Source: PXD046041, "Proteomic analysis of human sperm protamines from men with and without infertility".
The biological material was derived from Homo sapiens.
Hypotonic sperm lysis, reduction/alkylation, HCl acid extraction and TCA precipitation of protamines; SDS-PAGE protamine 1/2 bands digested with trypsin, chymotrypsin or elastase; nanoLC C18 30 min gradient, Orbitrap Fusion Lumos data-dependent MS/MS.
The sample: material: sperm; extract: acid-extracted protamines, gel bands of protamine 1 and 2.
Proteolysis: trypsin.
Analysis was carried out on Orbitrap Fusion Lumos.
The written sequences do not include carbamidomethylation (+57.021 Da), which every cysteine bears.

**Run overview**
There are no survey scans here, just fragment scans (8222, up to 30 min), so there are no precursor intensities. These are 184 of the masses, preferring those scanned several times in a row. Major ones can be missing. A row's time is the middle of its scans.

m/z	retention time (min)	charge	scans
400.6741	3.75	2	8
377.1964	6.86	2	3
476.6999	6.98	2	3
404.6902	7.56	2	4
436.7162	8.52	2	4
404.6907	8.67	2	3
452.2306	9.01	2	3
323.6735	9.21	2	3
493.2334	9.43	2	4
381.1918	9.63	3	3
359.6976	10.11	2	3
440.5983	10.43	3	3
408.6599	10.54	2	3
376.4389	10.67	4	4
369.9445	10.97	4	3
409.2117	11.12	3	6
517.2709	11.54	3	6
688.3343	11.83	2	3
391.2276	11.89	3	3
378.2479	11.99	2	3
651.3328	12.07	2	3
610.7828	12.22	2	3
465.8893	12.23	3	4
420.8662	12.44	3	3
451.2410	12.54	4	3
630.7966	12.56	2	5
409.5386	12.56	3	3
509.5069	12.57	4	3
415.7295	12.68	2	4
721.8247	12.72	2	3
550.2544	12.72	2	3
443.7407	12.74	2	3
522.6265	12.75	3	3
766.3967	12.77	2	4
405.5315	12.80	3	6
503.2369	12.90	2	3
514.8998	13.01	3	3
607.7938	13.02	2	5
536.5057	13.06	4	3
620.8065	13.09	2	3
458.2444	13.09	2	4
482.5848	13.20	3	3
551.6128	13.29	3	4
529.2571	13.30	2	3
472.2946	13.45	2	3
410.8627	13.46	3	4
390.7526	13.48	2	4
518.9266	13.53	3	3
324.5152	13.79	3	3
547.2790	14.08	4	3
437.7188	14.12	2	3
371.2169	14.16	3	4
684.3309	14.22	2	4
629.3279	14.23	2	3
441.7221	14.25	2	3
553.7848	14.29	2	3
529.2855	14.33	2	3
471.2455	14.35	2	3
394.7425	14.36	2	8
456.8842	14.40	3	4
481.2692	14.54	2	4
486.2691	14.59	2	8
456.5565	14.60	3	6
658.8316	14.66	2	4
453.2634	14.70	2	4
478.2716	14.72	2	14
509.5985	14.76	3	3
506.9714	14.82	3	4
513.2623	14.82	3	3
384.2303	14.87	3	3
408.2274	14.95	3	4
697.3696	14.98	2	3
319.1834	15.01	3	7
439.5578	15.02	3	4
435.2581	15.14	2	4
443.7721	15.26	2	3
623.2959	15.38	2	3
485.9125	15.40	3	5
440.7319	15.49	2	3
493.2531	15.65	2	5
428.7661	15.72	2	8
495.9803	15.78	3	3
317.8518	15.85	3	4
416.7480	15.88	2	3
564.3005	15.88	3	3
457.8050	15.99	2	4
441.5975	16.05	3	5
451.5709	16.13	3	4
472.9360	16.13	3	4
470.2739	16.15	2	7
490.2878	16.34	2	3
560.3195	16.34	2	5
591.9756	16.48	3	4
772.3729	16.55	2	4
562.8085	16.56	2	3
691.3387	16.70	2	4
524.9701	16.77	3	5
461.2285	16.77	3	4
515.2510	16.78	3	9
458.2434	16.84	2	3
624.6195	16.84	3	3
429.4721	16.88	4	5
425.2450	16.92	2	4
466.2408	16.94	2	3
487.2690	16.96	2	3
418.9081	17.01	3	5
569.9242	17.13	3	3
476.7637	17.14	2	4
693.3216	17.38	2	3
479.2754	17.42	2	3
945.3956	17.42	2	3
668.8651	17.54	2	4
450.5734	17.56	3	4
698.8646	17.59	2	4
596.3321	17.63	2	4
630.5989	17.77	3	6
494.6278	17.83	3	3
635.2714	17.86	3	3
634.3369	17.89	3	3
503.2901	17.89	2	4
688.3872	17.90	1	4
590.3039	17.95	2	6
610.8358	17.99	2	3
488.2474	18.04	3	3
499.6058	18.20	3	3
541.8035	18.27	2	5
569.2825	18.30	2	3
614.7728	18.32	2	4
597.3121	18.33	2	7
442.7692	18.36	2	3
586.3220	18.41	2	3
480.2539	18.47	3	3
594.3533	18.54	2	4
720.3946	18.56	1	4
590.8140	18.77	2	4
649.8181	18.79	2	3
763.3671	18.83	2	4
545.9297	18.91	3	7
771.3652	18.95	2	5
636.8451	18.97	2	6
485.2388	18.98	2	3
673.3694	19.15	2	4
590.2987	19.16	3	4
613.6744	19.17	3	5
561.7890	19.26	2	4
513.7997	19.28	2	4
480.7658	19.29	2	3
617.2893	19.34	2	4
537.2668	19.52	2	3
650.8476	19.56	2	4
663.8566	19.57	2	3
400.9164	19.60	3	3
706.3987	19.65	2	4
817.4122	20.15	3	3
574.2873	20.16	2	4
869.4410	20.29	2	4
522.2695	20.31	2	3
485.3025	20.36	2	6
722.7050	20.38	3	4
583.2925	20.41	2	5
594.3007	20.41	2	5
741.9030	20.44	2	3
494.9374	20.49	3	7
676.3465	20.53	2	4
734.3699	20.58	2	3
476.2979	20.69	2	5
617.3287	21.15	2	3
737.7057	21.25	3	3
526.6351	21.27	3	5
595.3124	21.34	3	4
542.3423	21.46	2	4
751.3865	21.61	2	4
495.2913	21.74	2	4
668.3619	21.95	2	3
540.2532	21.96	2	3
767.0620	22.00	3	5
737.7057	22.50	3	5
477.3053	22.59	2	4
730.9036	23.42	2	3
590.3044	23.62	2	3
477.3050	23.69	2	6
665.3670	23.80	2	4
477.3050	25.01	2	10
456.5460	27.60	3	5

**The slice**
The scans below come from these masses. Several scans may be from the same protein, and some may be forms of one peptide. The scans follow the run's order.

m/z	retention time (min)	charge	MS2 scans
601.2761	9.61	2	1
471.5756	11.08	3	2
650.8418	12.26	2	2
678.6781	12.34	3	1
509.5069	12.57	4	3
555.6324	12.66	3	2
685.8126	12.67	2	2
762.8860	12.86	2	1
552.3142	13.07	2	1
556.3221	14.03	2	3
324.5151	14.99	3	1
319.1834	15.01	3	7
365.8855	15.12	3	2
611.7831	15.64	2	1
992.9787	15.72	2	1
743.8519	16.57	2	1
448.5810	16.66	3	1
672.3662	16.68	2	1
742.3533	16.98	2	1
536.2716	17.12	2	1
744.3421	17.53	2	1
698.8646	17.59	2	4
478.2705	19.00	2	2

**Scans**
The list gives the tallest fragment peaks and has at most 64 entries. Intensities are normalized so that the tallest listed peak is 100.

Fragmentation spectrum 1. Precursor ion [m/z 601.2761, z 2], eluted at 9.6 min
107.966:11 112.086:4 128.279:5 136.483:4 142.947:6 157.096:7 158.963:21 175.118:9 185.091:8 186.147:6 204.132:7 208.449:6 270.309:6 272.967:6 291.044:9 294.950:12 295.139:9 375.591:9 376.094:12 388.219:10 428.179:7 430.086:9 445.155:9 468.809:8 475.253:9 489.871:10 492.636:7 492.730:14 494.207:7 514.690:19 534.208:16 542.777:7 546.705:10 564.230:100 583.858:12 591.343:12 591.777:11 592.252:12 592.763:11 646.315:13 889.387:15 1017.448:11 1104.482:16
Peak assignments:
a2	157.096
b2	185.091
y2	204.132
b3-H2O	295.139
y4	388.219
b4	428.179
y5	475.253
p-NH3^2+	592.763
y7	646.315
y9	889.387
y10	1017.448
y11	1104.482
Sequences that fit:
  PSQDQGNSPSGK: firm
Protein: Semenogelin-1 (SEMG1, P04279) (or a close relative)

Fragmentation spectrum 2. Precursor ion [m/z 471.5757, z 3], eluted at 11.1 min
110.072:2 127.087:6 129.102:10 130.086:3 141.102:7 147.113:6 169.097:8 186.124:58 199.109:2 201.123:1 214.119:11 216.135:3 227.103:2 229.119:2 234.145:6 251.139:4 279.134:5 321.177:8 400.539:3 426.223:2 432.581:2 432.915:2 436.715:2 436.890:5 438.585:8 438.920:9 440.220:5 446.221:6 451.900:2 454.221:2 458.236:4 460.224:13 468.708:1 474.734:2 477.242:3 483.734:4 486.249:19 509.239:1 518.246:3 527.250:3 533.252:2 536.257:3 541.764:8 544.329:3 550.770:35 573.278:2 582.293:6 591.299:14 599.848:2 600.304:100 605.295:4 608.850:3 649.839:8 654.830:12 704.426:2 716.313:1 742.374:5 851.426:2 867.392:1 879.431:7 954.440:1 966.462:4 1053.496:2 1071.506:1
Peak assignments:
imm(H)	110.072
y1-H2O	129.102
y1-NH3	130.086
y1	147.113
a2	186.124
int. VE-CO	201.123
b2	214.119
y2-H2O	216.135
int. VE	229.119
y2	234.145
y3	321.177
y10^3+	400.539
y7^2+	436.715
y4	458.236
y8-H2O^2+	477.242
y8^2+	486.249
y9-H2O^2+	541.764
y9^2+	550.770
y10-H2O^2+	591.299
y10^2+	600.304
y11^2+	649.839
Sequences that fit:
  NVVEVREEHSSK: firm
Protein: Semenogelin-1 (SEMG1, P04279)

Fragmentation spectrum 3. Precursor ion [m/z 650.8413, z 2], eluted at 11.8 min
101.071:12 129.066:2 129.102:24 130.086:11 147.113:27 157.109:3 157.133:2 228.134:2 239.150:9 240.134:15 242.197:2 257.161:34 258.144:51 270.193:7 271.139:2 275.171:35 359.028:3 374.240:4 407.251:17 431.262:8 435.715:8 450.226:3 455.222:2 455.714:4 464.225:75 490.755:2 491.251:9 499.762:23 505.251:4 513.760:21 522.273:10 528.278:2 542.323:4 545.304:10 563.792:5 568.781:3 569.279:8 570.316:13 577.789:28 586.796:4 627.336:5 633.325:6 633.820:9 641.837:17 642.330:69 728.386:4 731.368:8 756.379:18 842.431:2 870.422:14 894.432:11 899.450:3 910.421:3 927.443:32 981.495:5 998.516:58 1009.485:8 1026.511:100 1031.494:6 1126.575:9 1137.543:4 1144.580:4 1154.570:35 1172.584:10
Peak assignments:
imm(Q)	101.071
y1-H2O	129.102
y1-NH3	130.086
y1	147.113
int. VQ	228.134
a2	242.197
y2-H2O	257.161
y2-NH3	258.144
b2	270.193
int. NGV	271.139
y2	275.171
y3	374.240
b3	407.251
y4	431.262
b7^2+	435.715
b8-H2O^2+	455.222
b8-NH3^2+	455.714
b8^2+	464.225
b9-NH3^2+	505.251
b9^2+	513.760
y5-NH3	528.278
a4	542.323
y5	545.304
b10-H2O^2+	568.781
b10-NH3^2+	569.279
b4	570.316
b10^2+	577.789
b5	627.336
p-H2O^2+	641.837
p-NH3^2+	642.330
a6	728.386
y7	731.368
b6	756.379
a7	842.431
b7	870.422
y8	894.432
a8	899.450
b8-NH3	910.421
b8	927.443
a9	998.516
b9-NH3	1009.485
b9	1026.511
y9	1031.494
a10	1126.575
b10-NH3	1137.543
y10	1144.580
b10	1154.570
Sequences that fit:
  RLHYGENGVQK: firm
Protein: Semenogelin-1 (SEMG1, P04279)

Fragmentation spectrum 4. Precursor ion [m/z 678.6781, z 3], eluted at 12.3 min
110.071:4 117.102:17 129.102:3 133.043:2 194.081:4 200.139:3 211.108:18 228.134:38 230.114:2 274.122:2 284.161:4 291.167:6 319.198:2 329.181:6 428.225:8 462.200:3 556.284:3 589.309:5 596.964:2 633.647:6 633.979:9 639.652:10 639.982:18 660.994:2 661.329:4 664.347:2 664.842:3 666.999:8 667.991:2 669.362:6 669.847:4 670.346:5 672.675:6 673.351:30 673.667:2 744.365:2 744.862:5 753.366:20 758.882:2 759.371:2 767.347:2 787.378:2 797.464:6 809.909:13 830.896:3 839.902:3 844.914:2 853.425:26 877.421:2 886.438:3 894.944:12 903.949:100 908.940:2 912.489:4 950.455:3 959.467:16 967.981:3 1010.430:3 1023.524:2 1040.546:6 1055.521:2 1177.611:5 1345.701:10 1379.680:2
Peak assignments:
imm(H)	110.071
y1-H2O	129.102
imm(C(cam))	133.043
a2	200.139
b2-NH3	211.108
b2	228.134
int. QT	230.114
int. LC	274.122
y3	291.167
b3	329.181
y4	428.225
int. TSLC	462.200
y5	556.284
y10^2+	589.309
y12-H2O^2+	664.347
y12-NH3^2+	664.842
y6	669.362
p-H2O^3+	672.675
y12^2+	673.351
y13-H2O^2+	744.365
y13^2+	753.366
y7	797.464
y14^2+	809.909
y15-NH3^2+	844.914
y15^2+	853.425
y16-H2O^2+	894.944
y16^2+	903.949
y8	912.489
y17-NH3^2+	959.467
y17^2+	967.981
y9-NH3	1023.524
y9	1040.546
y10	1177.611
y12	1345.701
Sequences that fit:
  VQTSLCPAHQDKLQHGSK: firm
Protein: Semenogelin-1 (SEMG1, P04279)

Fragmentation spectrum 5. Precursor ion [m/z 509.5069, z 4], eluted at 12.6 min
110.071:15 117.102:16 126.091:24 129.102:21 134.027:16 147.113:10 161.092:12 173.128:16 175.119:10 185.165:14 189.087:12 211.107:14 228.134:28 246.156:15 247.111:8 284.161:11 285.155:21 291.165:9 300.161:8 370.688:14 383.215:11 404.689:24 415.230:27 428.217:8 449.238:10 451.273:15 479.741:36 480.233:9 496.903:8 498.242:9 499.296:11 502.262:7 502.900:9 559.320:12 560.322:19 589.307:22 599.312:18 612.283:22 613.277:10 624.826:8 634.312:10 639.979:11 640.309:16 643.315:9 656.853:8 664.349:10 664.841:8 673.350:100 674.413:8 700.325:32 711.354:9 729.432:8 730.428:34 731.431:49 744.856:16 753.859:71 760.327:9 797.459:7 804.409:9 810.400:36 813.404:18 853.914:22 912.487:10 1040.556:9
Peak assignments: none
Sequences that fit: unidentified

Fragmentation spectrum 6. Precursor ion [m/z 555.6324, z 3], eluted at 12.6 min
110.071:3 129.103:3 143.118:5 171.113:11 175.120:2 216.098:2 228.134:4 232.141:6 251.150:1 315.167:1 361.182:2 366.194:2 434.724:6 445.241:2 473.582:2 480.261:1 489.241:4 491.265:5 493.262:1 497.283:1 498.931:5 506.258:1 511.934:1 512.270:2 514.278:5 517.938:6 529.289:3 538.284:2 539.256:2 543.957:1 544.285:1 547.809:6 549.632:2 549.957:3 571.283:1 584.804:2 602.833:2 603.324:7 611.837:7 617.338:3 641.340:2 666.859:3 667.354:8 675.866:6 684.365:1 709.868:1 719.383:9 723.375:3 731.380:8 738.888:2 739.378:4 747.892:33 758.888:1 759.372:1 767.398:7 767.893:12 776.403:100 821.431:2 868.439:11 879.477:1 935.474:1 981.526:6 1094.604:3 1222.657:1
Peak assignments:
imm(H)	110.071
a2	143.118
b2	171.113
y1	175.120
int. SQ	216.098
b3	228.134
y2	232.141
int. LH	251.150
b4	315.167
y3	361.182
y6^2+	366.194
y7^2+	434.724
y4	489.241
y8^2+	491.265
y13^3+	498.931
y14^3+	517.938
y9^2+	547.809
p-H2O^3+	549.632
p-NH3^3+	549.957
b6	571.283
y10-H2O^2+	602.833
y10-NH3^2+	603.324
y10^2+	611.837
y5	617.338
y11-H2O^2+	666.859
y11^2+	675.866
b7	684.365
y12^2+	719.383
y6	731.380
y13-H2O^2+	738.888
y13-NH3^2+	739.378
y13^2+	747.892
y14-H2O^2+	767.398
y14-NH3^2+	767.893
y14^2+	776.403
y7	868.439
y8	981.526
y9	1094.604
y10	1222.657
Sequences that fit:
  LGGSQQLLHNKQEGR: firm
Protein: Semenogelin-1 (SEMG1, P04279)

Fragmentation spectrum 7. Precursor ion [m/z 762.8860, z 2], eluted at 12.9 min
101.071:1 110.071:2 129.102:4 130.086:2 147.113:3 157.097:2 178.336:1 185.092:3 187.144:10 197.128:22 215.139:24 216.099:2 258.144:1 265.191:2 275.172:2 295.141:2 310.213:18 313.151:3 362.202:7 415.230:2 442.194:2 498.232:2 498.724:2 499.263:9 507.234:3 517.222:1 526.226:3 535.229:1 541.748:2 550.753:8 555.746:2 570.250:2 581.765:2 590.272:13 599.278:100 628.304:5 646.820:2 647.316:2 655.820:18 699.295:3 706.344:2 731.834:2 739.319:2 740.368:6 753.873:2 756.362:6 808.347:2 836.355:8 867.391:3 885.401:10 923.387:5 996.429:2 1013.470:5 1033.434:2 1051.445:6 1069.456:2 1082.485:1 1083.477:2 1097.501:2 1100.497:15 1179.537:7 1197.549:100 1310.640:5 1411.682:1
Peak assignments:
imm(Q)	101.071
imm(H)	110.071
y1-H2O	129.102
y1-NH3	130.086
y1	147.113
int. PS-CO	157.097
int. PS	185.092
a2	187.144
b2-H2O	197.128
b2	215.139
int. SQ	216.099
y2-NH3	258.144
y2	275.172
int. PSQ-H2O	295.141
b3-H2O	310.213
int. PSQ	313.151
y3	362.202
int. PSQE	442.194
y8-H2O^2+	498.232
y8-NH3^2+	498.724
y4	499.263
y8^2+	507.234
y9-H2O^2+	541.748
y9^2+	550.753
int. PSQEQ	570.250
y10-H2O^2+	590.272
y10^2+	599.278
y5	628.304
y11-H2O^2+	646.820
y11-NH3^2+	647.316
y11^2+	655.820
int. PSQEQE	699.295
y12^2+	706.344
p-H2O^2+	753.873
y6	756.362
y7-H2O	867.391
y7	885.401
y8-NH3	996.429
y8	1013.470
y9-H2O	1082.485
y9-NH3	1083.477
y9	1100.497
y10-H2O	1179.537
y10	1197.549
y11	1310.640
y12	1411.682
Sequences that fit:
  ITIPSQEQEHSQK: firm
Protein: Semenogelin-1 (SEMG1, P04279)

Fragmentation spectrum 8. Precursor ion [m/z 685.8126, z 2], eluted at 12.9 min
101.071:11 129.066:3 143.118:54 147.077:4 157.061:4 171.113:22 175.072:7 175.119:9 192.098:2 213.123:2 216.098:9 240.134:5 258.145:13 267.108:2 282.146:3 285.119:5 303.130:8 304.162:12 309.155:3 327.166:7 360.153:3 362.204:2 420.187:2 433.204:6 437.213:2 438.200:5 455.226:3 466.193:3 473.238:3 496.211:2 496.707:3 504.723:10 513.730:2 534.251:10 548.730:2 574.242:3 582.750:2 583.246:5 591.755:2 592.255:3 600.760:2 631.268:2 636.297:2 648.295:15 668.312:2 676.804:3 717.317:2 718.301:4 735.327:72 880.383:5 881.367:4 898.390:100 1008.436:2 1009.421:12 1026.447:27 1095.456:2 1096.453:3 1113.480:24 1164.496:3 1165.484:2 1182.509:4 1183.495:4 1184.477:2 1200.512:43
Peak assignments:
imm(Q)	101.071
a2	143.118
int. SS-CO	147.077
int. SS-H2O	157.061
b2	171.113
int. SS	175.072
y1	175.119
int. SQ	216.098
b3-H2O	240.134
b3	258.145
int. SSQ-H2O	285.119
int. SSQ	303.130
y2	304.162
b4-H2O	327.166
y3	433.204
b5-H2O	455.226
int. SSQY	466.193
b5	473.238
y8-H2O^2+	504.723
y8^2+	513.730
y4	534.251
y9-NH3^2+	548.730
y10-H2O^2+	591.755
y10-H2O^2+ isotope	592.255
y10^2+	600.760
y5-NH3	631.268
b6	636.297
y5	648.295
p-H2O^2+	676.804
y6-H2O	717.317
y6-NH3	718.301
y6	735.327
y7-H2O	880.383
y7-NH3	881.367
y7	898.390
y8-H2O	1008.436
y8-NH3	1009.421
y8	1026.447
y9-NH3	1096.453
y9	1113.480
y10-H2O	1182.509
y10-NH3	1183.495
y10	1200.512
Sequences that fit:
  GISSQYSNTEER: firm
Protein: Semenogelin-1 (SEMG1, P04279)

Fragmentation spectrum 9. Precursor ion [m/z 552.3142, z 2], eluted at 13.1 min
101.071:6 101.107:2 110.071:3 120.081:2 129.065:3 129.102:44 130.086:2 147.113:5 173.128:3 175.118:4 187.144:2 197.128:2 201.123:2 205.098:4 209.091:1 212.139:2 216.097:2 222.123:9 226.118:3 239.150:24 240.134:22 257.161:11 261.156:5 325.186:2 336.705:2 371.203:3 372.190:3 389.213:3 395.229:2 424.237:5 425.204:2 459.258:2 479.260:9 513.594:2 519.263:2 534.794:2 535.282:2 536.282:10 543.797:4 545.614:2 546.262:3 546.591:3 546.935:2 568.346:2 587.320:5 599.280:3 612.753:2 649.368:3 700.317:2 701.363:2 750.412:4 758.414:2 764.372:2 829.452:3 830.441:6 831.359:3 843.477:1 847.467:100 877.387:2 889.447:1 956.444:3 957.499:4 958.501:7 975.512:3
Peak assignments:
imm(Q)	101.071
a1	101.107
imm(F)	120.081
y1-H2O	129.102
y1-NH3	130.086
y1	147.113
int. QP	226.118
b2-H2O	239.150
b2-NH3	240.134
b2	257.161
y2	261.156
y5^2+	325.186
y3-H2O	371.203
y3-NH3	372.190
y3	389.213
y7^2+	424.237
int. PTIF	459.258
b8^2+	479.260
y4	536.282
p-NH3^2+	543.797
b5	568.346
int. PTIFQ	587.320
y5	649.368
int. PTIFQN	701.363
y6	750.412
y7-H2O	829.452
y7-NH3	830.441
b7	843.477
y7	847.467
y8-NH3	958.501
Sequences that fit:
  KQPTIFQNK: firm
Protein: Small ribosomal subunit protein uS17 (RPS11, P62280)

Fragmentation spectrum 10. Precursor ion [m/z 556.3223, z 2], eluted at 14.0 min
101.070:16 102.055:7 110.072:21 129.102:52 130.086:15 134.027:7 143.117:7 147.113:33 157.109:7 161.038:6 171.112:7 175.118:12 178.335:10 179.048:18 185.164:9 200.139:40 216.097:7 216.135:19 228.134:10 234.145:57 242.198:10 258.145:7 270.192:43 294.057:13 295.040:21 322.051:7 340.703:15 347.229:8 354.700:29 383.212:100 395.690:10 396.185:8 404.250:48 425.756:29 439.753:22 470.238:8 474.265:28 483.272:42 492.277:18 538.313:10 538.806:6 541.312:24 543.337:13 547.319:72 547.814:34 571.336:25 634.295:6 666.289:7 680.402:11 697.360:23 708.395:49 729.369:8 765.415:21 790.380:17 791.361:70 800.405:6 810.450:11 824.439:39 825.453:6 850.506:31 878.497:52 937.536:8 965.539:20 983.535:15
Peak assignments:
imm(H)	110.072
y1-H2O	129.102
y1-NH3	130.086
int. GL-CO	143.117
y1	147.113
int. GL	171.112
y2-H2O	216.135
y2	234.145
a2	242.198
int. GLS	258.145
b2	270.192
y3	347.229
b5^2+	354.700
b6^2+	383.212
y4	404.250
b7^2+	439.753
b8-H2O^2+	474.265
b8^2+	483.272
y5	541.312
a4	543.337
p-H2O^2+	547.319
p-NH3^2+	547.814
b4	571.336
a5	680.402
b5	708.395
b6	765.415
y7-H2O	824.439
a7	850.506
b7	878.497
y8-H2O	937.536
b8	965.539
Sequences that fit:
  RLW(ox)VHGLSK: fair
Protein: Semenogelin-1 (SEMG1, P04279) (or a close relative), if the peptide is right

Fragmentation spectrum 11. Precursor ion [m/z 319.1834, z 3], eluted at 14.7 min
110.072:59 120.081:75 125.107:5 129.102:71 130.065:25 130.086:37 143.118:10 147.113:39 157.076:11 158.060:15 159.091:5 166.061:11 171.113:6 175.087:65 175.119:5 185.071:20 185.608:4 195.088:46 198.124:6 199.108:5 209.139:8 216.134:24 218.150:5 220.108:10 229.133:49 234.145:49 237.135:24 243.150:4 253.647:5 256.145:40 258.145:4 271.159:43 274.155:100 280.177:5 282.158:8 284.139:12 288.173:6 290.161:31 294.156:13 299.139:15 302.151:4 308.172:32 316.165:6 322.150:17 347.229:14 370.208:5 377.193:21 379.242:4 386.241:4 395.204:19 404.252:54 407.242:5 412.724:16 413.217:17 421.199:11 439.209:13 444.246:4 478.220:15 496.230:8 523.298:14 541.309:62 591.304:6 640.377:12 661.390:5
Peak assignments:
imm(H)	110.072
y1-H2O	129.102
y1-NH3	130.086
y1	147.113
imm(W)	159.091
y2-H2O	216.134
y2	234.145
int. GLS	258.145
y5^2+	271.159
a2	288.173
int. VHG	294.156
int. HGL	308.172
b2	316.165
y3	347.229
y4-H2O	386.241
int. HGLS	395.204
y4	404.252
int. VHGL	407.242
y7-H2O^2+	412.724
y7-NH3^2+	413.217
int. W(ox)VH	439.209
int. W(ox)VHG	496.230
y5-H2O	523.298
y5	541.309
b5-H2O	591.304
y6	640.377
Sequences that fit:
  LW(ox)VHGLSK: fair
Protein: Semenogelin-1 (SEMG1, P04279) (or a close relative), if the peptide is right

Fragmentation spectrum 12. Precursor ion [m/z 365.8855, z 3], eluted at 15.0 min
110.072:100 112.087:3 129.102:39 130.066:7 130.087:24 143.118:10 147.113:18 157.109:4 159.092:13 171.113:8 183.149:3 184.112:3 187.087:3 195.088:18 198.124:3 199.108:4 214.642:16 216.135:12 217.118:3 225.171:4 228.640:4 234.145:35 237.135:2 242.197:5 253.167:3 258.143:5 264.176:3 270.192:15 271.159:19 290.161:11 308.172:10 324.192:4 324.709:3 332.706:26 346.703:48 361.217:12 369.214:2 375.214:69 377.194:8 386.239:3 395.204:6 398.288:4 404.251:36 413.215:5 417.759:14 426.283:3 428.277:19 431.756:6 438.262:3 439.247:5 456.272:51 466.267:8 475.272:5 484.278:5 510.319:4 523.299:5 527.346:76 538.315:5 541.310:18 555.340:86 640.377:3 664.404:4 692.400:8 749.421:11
Peak assignments:
imm(H)	110.072
imm(R-NH3)	112.087
y1-H2O	129.102
y1-NH3	130.087
int. GL-CO	143.118
y1	147.113
imm(W)	159.092
int. GL	171.113
int. HG	195.088
y2-H2O	216.135
y2-NH3	217.118
b3^2+	228.640
y2	234.145
int. VH	237.135
a2	242.197
b2-NH3	253.167
int. GLS	258.143
b2	270.192
y5^2+	271.159
int. HGL	308.172
b5^2+	346.703
b6^2+	375.214
y4-H2O	386.239
int. HGLS	395.204
y4	404.251
a3	428.277
b7^2+	431.756
b3-H2O	438.262
b3-NH3	439.247
b3	456.272
b8-H2O^2+	466.267
b8^2+	475.272
y5-H2O	523.299
a4	527.346
b4-NH3	538.315
y5	541.310
b4	555.340
y6	640.377
a5	664.404
b5	692.400
b6	749.421
Sequences that fit:
  RLWVHGLSK: firm
Protein: Semenogelin-1 (SEMG1, P04279) (or a close relative)

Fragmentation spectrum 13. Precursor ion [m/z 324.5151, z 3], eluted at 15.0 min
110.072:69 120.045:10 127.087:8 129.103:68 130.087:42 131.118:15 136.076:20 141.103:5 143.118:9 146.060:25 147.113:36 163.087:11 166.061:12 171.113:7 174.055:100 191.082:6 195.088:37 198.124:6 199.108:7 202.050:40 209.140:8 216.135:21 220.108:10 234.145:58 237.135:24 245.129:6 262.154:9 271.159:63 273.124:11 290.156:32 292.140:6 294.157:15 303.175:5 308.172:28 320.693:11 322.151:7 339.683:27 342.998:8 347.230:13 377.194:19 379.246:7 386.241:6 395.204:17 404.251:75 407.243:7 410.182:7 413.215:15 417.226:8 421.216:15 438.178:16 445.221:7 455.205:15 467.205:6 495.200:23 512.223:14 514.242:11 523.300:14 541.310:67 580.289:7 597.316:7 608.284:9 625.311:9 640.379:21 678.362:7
Compared with scan 12, this peptide measures about 124.11 Da lighter. The peaks in common include scan 12's y1, y2, y4, y5, y5^2+ and y6. Moved by the same mass, divided by the ion's charge: that scan's b6 to 625.311 (b5 here), b8^2+ to 413.215 (b7^2+ here).
Peak assignments:
imm(H)	110.072
y1-H2O	129.103
y1-NH3	130.087
int. GL-CO	143.118
y1	147.113
int. GL	171.113
int. HG	195.088
int. VH-CO	209.140
y2-H2O	216.135
y2	234.145
int. VH	237.135
y5-H2O^2+	262.154
y5^2+	271.159
int. VHG	294.157
int. HGL	308.172
y6^2+	320.693
y3	347.230
y4-H2O	386.241
int. HGLS	395.204
y4	404.251
int. VHGL	407.243
b7^2+	413.215
y7-NH3^2+	421.216
int. W(diox)VH	455.205
int. W(diox)VHG	512.223
y5-H2O	523.300
y5	541.310
a5	597.316
b5	625.311
y6	640.379
Sequences that fit:
  LW(diox)VHGLSK: good
Protein: Semenogelin-1 (SEMG1, P04279) (or a close relative)

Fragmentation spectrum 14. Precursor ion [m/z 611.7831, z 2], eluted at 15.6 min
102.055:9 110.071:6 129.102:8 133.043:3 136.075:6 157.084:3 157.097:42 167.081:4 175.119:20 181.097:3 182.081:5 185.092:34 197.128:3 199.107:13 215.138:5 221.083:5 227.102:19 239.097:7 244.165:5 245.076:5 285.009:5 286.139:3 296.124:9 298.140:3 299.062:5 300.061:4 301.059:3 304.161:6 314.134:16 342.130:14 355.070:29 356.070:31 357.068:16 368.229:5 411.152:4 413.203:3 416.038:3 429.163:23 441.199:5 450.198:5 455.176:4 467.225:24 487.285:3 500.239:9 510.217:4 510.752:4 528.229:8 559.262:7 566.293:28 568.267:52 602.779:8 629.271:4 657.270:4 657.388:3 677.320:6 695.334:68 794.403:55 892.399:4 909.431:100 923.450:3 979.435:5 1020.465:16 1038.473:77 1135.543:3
Peak assignments: none
Sequences that fit: no confident match

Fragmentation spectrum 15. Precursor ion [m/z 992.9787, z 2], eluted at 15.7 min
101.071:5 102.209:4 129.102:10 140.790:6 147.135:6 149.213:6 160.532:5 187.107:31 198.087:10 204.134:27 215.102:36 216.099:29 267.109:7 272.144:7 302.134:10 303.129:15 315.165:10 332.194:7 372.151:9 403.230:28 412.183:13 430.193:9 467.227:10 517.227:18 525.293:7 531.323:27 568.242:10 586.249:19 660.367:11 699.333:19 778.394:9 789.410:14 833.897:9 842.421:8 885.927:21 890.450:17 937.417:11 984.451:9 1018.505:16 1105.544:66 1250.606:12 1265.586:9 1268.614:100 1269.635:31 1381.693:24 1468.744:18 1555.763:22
Peak assignments:
imm(Q)	101.071
y1-H2O	129.102
a2	187.107
int. SQ-H2O	198.087
y2	204.134
b2	215.102
int. SQ	216.099
b3	302.134
int. SQS	303.129
y3-NH3	315.165
y3	332.194
y4	403.230
b4-H2O	412.183
b4	430.193
b5	517.227
y5	531.323
b6-H2O	586.249
y6	660.367
b7-H2O	699.333
y14^2+	778.394
y7	789.410
y15-NH3^2+	833.897
y15^2+	842.421
y16^2+	885.927
y8	890.450
p-NH3^2+	984.451
y9	1018.505
y10	1105.544
y11-H2O	1250.606
y11	1268.614
y12	1381.693
y13	1468.744
y14	1555.763
Sequences that fit:
  DVSQSSIYSQTEEKAQGK: firm
Protein: Semenogelin-1 (SEMG1, P04279)

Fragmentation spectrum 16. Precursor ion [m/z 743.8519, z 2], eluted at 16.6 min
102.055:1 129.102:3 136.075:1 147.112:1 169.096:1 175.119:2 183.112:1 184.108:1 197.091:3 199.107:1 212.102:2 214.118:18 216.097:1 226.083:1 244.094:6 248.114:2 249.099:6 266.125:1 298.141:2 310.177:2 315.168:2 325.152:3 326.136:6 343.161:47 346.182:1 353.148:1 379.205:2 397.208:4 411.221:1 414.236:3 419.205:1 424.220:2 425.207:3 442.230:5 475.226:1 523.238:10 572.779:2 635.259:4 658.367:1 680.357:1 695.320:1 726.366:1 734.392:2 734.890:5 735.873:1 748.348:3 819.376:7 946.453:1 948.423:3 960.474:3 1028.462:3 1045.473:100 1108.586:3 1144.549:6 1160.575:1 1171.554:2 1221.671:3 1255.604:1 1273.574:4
Peak assignments:
imm(E)	102.055
y1	175.119
b2-NH3	197.091
b2	214.118
int. NE-CO	216.097
int. NE-H2O	226.083
int. NE	244.094
int. PEA	298.141
a3	315.168
b3-H2O	325.152
b3-NH3	326.136
b3	343.161
y3	346.182
int. VPEA	397.208
int. PEAL	411.221
a4	414.236
b4-H2O	424.220
b4-NH3	425.207
b4	442.230
y4	475.226
y9^2+	523.238
y10^2+	572.779
y5	635.259
y6	748.348
y7	819.376
y8	948.423
y9-NH3	1028.462
y9	1045.473
y10	1144.549
y11	1273.574
Sequences that fit:
  VNEVPEALCENGR: firm
Protein: Beta-defensin 127 (DEFB127, Q9H1M4)

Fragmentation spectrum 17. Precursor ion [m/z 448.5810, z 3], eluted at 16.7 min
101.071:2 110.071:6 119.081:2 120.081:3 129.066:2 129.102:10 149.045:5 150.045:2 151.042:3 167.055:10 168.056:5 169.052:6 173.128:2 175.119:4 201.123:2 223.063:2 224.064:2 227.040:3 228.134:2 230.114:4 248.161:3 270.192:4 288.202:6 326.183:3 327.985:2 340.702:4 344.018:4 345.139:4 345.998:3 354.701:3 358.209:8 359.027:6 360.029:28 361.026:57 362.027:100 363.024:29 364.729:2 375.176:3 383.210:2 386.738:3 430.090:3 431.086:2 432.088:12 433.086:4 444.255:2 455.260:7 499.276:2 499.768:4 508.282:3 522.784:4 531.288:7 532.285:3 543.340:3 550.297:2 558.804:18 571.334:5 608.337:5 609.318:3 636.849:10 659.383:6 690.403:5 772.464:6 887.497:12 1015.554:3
Peak assignments:
a2	101.071
b2	129.066
y1	175.119
b3	228.134
y2-H2O	270.192
y2	288.202
int. TQD	345.139
y6^2+	386.738
y7^2+	444.255
y8-H2O^2+	499.276
y8-NH3^2+	499.768
y8^2+	508.282
y4	531.288
y9^2+	558.804
y10^2+	608.337
y11^2+	636.849
y5	659.383
y6	772.464
y7	887.497
y8	1015.554
Sequences that fit:
  AGVTQDLKNELR: firm
Protein: Testis-expressed protein 35 (TEX35, Q5T0J7)

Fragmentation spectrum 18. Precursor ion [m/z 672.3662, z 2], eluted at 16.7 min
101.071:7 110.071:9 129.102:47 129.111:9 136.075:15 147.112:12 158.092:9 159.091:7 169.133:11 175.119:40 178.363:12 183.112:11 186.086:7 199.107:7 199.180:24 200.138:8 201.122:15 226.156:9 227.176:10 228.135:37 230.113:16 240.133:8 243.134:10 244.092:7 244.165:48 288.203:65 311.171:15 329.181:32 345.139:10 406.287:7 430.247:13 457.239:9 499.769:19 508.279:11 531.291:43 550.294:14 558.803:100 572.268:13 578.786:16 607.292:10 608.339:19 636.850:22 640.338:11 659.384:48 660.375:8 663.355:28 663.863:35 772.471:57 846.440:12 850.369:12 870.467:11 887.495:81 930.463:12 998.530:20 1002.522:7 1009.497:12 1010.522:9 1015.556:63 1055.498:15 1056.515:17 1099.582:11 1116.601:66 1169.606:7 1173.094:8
Same neutral mass as scan 17, in a different charge state and at about the same time. Recurring here: that scan's y5, y6, y7, y8, y8^2+, y9^2+, y10^2+ and y11^2+.
Peak assignments:
a2	101.071
y1-NH3	158.092
y1	175.119
int. VT-H2O	183.112
a3	200.138
int. VT	201.122
b3	228.135
int. TQ	230.113
int. EL	243.134
int. QD	244.092
y2	288.203
b4-H2O	311.171
b4	329.181
int. TQD	345.139
b5	457.239
y8-NH3^2+	499.769
y8^2+	508.279
y4	531.291
y9-NH3^2+	550.294
y9^2+	558.803
b6	572.268
y10^2+	608.339
y11^2+	636.850
y5	659.384
p-H2O^2+	663.355
p-NH3^2+	663.863
y6	772.471
y7-NH3	870.467
y7	887.495
y8-NH3	998.530
y8	1015.556
y9-NH3	1099.582
y9	1116.601
b11	1169.606
Sequences that fit:
  AGVTQDLKNELR: firm
Protein: Testis-expressed protein 35 (TEX35, Q5T0J7)

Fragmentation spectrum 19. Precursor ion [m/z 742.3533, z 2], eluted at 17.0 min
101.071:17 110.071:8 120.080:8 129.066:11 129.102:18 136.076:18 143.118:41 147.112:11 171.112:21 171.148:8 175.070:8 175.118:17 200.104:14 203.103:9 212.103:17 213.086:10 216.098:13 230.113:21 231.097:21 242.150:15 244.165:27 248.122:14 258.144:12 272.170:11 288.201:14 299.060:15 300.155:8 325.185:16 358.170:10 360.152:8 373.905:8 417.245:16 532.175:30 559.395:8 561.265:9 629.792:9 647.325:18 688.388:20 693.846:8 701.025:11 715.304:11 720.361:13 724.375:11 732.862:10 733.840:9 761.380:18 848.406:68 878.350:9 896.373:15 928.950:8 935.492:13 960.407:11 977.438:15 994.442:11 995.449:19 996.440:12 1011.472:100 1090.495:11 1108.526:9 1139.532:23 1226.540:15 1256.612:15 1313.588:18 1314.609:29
Compared with scan 8, the neutral mass is about 113.08 Da heavier. Recurring here: scan 8's b2 and b3. Shifted by that mass: that scan's y1 to 288.201 (y2 here), y2 to 417.245 (y3 here), y4 to 647.325 (y5 here), y5 to 761.380 (y6 here), y6 to 848.406 (y7 here).
Peak assignments:
imm(Q)	101.071
imm(Y)	136.076
a2	143.118
b2	171.112
b3	258.144
y2	288.201
y3	417.245
y9-H2O^2+	561.265
y5	647.325
p-NH3^2+	733.840
y6	761.380
y7	848.406
y8-NH3	994.442
y8	1011.472
y9	1139.532
y11	1313.588
Sequences that fit:
  GISSQYSNTEERL: firm
Protein: Semenogelin-1 (SEMG1, P04279)

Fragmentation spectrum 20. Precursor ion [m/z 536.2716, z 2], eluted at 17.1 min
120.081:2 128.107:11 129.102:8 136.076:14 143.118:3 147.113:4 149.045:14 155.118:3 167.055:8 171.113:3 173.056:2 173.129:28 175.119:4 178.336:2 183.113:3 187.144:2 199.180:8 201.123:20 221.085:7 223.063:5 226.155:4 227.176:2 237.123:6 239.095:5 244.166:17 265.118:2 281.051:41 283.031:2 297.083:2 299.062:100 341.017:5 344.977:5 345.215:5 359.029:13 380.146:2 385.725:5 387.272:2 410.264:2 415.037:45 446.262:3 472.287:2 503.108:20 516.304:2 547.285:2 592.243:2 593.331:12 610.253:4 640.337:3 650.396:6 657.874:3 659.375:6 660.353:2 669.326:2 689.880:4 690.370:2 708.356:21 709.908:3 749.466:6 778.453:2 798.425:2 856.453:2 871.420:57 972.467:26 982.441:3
Peak assignments:
imm(F)	120.081
y1-H2O	129.102
imm(Y)	136.076
y1	147.113
a2	173.129
b2-H2O	183.113
b2	201.123
y4	446.262
y5	593.331
y6	708.356
y7	871.420
Sequences that fit:
  SLYDFGELK: firm
Protein: Cadherin-22 (CDH22, Q9UJ99)

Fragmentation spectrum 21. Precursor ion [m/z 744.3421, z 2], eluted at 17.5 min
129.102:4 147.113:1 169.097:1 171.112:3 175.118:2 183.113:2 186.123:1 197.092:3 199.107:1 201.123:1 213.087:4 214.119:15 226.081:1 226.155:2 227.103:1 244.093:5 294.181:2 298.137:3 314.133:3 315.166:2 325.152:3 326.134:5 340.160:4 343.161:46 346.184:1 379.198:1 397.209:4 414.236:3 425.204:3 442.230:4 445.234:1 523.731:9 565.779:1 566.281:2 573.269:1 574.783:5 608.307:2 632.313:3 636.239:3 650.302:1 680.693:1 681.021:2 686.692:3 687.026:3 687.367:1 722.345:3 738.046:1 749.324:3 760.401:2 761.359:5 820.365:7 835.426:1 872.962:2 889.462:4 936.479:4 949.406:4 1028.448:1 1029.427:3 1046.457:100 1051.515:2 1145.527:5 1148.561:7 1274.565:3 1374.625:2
Peak assignments:
y1	175.118
a2	186.123
b2-NH3	197.092
int. PE-CO	199.107
b2	214.119
int. NE-H2O	226.081
int. PE	227.103
int. NE	244.093
int. PEA	298.137
a3	315.166
b3-H2O	325.152
b3-NH3	326.134
b3	343.161
int. VPEA	397.209
a4	414.236
b4-NH3	425.204
b4	442.230
y9^2+	523.731
y10^2+	573.269
y5	636.239
y6	749.324
y7	820.365
b8-NH3	835.426
y8	949.406
y9-H2O	1028.448
y9-NH3	1029.427
y9	1046.457
y10	1145.527
y11	1274.565
Sequences that fit:
  VNEVPEALCEN(deam)GR: tentative
Protein: Beta-defensin 127 (DEFB127, Q9H1M4), if the peptide is right

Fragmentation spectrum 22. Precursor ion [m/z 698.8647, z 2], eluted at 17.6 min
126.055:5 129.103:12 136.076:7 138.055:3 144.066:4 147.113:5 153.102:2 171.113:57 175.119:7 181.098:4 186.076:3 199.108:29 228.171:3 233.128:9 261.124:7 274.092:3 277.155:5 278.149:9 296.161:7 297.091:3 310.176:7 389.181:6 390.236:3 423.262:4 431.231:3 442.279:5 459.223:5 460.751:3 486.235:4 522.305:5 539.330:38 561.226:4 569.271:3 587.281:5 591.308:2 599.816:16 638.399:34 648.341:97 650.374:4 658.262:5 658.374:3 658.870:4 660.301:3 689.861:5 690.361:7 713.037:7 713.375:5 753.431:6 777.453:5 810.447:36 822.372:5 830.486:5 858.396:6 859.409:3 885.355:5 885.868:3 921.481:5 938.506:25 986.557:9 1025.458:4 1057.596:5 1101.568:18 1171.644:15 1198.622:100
Peak assignments:
imm(Y)	136.076
a2	171.113
y1	175.119
b2-H2O	181.098
b2	199.108
int. PY-CO	233.128
int. PY	261.124
b3-H2O	278.149
b3	296.161
int. PYQ	389.181
a4	431.231
y4	442.279
b4	459.223
y9-H2O^2+	460.751
int. PPYQ	486.235
y5-NH3	522.305
y5	539.330
b5-H2O	569.271
b5	587.281
y11^2+	599.816
y6	638.399
y12^2+	648.341
int. PYQGDV	660.301
p-H2O^2+	689.861
p-H2O^2+ isotope	690.361
y7	753.431
y8	810.447
b8	858.396
y9-NH3	921.481
y9	938.506
y10	1101.568
y11	1198.622
Sequences that fit:
  TPPYQGDVPPGIR: firm
Protein: Isoform EP2D of Sperm-associated antigen 11B (SPAG11B, Q08648-4)

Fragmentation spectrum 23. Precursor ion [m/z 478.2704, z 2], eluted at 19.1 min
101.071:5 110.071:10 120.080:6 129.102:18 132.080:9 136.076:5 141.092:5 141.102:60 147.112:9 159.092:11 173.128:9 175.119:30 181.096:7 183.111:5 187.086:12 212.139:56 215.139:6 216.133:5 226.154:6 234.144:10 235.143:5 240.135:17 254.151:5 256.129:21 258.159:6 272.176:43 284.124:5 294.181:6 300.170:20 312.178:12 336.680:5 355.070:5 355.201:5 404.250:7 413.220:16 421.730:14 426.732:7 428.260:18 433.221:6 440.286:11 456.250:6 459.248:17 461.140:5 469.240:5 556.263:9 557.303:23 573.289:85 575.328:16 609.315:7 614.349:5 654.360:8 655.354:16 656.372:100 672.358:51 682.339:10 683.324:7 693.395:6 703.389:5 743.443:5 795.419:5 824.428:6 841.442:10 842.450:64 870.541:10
Compared with scan 13, this peptide measures about 16.00 Da lighter. The peaks in common include that scan's y1, y2 and y4. Moved by the same mass: scan 13's b5 to 609.315.
Peak assignments:
imm(H)	110.071
y1-H2O	129.102
y1	147.112
imm(W)	159.092
y2-H2O	216.133
y2	234.144
a2	272.176
b2	300.170
y4	404.250
y7-NH3^2+	413.220
y7^2+	421.730
y5	557.303
b5	609.315
y6	656.372
y7	842.450
Sequences that fit:
  LWVH(ox)GLSK: good
Protein: Semenogelin-1 (SEMG1, P04279) (or a close relative)

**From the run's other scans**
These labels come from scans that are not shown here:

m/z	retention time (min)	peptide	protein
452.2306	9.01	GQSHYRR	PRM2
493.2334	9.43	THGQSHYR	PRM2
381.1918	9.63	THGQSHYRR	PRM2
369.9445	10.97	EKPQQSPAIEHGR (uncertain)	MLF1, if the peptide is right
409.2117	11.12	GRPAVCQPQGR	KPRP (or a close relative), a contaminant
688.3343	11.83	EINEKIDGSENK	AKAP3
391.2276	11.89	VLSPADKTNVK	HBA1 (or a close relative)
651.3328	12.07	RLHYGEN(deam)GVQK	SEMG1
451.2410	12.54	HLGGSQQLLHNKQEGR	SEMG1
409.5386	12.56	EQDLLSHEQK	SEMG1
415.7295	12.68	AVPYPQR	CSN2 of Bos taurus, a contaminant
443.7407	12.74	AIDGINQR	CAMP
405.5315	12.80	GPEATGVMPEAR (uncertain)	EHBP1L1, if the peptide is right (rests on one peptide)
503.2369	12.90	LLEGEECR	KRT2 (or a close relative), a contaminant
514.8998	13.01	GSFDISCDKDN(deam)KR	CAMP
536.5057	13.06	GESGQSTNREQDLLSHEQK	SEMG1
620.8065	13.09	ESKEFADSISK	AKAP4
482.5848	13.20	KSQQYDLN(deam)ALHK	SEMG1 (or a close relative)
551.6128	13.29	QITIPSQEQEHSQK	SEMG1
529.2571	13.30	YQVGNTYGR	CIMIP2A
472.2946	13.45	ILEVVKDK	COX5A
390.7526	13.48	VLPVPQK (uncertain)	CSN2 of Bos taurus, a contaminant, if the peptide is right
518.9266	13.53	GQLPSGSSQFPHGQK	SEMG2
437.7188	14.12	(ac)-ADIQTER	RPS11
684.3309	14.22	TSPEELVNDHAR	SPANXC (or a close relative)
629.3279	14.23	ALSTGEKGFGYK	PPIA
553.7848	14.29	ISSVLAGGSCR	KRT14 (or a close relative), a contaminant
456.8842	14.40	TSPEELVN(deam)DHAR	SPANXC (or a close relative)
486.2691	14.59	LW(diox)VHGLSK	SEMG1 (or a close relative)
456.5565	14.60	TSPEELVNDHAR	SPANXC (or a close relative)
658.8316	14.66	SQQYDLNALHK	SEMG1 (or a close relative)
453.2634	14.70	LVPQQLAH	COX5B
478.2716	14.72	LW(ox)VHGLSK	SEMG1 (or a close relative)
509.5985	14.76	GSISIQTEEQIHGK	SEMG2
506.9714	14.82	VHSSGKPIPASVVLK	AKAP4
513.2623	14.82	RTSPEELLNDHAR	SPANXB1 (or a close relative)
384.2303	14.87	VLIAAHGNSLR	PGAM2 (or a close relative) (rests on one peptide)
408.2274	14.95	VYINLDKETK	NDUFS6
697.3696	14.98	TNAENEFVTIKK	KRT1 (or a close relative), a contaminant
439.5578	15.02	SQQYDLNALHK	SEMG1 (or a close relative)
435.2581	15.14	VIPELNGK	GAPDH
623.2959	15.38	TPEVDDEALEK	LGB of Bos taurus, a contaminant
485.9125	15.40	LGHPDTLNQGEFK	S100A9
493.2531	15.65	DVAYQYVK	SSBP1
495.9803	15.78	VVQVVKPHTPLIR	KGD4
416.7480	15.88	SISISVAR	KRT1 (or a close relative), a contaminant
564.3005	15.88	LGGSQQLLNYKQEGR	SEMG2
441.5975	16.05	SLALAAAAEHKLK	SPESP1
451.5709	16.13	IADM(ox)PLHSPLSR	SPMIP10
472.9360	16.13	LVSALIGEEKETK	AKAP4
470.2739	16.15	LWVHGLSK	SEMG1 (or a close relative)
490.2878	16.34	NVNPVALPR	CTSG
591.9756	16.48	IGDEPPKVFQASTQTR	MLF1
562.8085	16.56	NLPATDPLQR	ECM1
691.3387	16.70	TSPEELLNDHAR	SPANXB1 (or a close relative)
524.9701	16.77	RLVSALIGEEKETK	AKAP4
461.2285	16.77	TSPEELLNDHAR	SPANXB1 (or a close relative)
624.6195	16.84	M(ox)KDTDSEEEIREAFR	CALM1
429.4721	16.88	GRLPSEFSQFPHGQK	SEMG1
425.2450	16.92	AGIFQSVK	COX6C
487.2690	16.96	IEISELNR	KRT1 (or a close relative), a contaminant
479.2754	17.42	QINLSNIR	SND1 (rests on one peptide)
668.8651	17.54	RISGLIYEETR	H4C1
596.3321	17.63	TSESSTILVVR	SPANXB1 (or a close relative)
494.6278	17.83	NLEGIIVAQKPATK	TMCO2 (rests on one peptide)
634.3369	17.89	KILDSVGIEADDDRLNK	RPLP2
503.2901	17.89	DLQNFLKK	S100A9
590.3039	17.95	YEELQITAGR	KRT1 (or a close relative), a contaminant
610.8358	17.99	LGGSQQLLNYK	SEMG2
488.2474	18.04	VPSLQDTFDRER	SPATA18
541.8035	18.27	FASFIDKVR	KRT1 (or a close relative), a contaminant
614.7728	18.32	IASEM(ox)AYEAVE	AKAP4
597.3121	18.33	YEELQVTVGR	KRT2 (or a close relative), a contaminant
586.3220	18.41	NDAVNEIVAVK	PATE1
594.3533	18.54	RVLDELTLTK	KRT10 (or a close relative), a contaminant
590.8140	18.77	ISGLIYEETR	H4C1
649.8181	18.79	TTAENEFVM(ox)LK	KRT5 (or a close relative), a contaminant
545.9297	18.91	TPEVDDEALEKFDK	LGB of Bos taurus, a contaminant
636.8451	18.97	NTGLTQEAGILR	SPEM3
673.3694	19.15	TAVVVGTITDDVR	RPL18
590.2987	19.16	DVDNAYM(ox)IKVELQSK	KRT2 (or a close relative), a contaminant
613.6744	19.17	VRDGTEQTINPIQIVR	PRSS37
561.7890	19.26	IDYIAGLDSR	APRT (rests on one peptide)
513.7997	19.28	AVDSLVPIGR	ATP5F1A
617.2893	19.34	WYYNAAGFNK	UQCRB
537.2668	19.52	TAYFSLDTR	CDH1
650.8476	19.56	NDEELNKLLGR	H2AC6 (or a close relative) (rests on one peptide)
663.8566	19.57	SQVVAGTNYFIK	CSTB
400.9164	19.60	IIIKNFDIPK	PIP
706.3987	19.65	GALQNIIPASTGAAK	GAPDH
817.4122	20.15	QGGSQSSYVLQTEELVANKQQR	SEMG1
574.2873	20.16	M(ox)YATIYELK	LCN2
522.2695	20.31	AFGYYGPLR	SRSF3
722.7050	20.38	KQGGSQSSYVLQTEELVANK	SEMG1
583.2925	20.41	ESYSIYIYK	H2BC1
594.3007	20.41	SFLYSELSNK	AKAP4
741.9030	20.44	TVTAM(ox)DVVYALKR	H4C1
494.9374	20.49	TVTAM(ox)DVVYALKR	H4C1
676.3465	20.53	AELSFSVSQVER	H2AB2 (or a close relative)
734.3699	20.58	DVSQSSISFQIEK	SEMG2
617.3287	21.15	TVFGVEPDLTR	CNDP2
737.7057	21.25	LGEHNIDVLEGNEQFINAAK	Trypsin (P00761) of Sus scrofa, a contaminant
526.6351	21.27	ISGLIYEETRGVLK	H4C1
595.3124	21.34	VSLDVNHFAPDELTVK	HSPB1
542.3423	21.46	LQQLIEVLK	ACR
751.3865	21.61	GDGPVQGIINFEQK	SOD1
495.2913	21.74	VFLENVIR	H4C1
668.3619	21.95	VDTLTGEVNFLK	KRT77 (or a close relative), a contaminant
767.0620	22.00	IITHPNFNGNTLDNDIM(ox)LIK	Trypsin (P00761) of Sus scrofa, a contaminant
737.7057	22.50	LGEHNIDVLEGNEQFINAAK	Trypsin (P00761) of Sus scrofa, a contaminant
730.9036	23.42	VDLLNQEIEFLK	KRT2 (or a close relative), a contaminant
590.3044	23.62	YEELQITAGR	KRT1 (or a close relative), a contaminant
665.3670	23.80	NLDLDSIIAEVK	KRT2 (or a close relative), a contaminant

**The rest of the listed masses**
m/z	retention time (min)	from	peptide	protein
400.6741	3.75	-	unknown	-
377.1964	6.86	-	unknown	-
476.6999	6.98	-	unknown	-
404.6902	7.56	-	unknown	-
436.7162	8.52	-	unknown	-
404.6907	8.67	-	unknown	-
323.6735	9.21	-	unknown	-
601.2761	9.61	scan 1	PSQDQGNSPSGK	SEMG1 (or a close relative)
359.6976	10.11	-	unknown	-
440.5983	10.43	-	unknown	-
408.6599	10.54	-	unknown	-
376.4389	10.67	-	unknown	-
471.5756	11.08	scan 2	NVVEVREEHSSK	SEMG1
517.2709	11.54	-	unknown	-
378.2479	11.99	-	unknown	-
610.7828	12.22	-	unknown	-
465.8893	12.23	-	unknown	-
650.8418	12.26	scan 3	RLHYGENGVQK	SEMG1
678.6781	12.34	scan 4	VQTSLCPAHQDKLQHGSK	SEMG1
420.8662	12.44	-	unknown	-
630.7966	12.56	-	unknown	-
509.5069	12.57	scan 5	unknown	-
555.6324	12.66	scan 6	LGGSQQLLHNKQEGR	SEMG1
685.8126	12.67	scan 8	GISSQYSNTEER	SEMG1
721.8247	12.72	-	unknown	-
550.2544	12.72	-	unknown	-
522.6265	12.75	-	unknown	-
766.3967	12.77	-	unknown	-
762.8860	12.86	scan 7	ITIPSQEQEHSQK	SEMG1
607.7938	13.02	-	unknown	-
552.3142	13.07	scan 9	KQPTIFQNK	RPS11
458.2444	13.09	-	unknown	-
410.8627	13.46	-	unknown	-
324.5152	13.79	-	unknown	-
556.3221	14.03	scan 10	RLW(ox)VHGLSK (uncertain)	SEMG1 (or a close relative), if the peptide is right
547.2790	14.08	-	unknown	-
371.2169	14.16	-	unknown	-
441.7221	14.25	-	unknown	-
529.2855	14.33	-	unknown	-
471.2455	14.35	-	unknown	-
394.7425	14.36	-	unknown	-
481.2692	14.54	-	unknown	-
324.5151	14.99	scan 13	LW(diox)VHGLSK	SEMG1 (or a close relative)
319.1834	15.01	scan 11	LW(ox)VHGLSK (uncertain)	SEMG1 (or a close relative), if the peptide is right
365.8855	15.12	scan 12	RLWVHGLSK	SEMG1 (or a close relative)
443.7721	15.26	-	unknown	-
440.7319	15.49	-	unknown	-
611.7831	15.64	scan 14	unknown	-
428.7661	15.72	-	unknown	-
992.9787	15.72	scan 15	DVSQSSIYSQTEEKAQGK	SEMG1
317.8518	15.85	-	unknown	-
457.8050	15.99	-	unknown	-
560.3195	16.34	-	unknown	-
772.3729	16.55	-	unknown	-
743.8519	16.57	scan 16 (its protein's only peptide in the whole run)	VNEVPEALCENGR	DEFB127 (rests on one peptide)
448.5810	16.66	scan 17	AGVTQDLKNELR	TEX35
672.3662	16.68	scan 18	AGVTQDLKNELR	TEX35
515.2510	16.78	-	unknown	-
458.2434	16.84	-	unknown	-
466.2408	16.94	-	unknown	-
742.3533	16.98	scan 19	GISSQYSNTEERL	SEMG1
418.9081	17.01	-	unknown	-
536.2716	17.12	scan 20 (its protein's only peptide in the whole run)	SLYDFGELK	CDH22 (rests on one peptide)
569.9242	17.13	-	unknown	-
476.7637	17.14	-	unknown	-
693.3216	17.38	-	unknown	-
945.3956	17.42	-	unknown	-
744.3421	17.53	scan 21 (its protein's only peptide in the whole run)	VNEVPEALCEN(deam)GR (only a guess)	DEFB127, if the peptide is right (rests on one peptide)
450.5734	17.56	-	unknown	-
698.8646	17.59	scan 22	TPPYQGDVPPGIR	SPAG11B
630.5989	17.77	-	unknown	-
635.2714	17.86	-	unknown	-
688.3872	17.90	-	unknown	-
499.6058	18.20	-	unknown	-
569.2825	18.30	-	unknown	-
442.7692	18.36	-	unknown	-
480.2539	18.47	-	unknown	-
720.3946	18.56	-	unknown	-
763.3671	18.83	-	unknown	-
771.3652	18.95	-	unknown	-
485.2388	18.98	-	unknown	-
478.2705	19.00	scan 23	LWVH(ox)GLSK	SEMG1 (or a close relative)
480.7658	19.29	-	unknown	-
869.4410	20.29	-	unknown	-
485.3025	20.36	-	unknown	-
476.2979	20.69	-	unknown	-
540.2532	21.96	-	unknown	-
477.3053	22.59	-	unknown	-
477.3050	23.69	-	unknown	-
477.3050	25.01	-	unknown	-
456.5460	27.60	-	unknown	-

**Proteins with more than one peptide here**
- Scans 1, 2, 3, 4, 6, 7, 8, 12, 13, 15, 19 and 23: 11 peptides of Semenogelin-1 (SEMG1, P04279). These scans cover residues 100-114, 142-173, 222-251, 297-325 and 330-342 of its 462 residues. 3 of the peptides could also come from a close relative. Scans 10 and 11 may belong here too.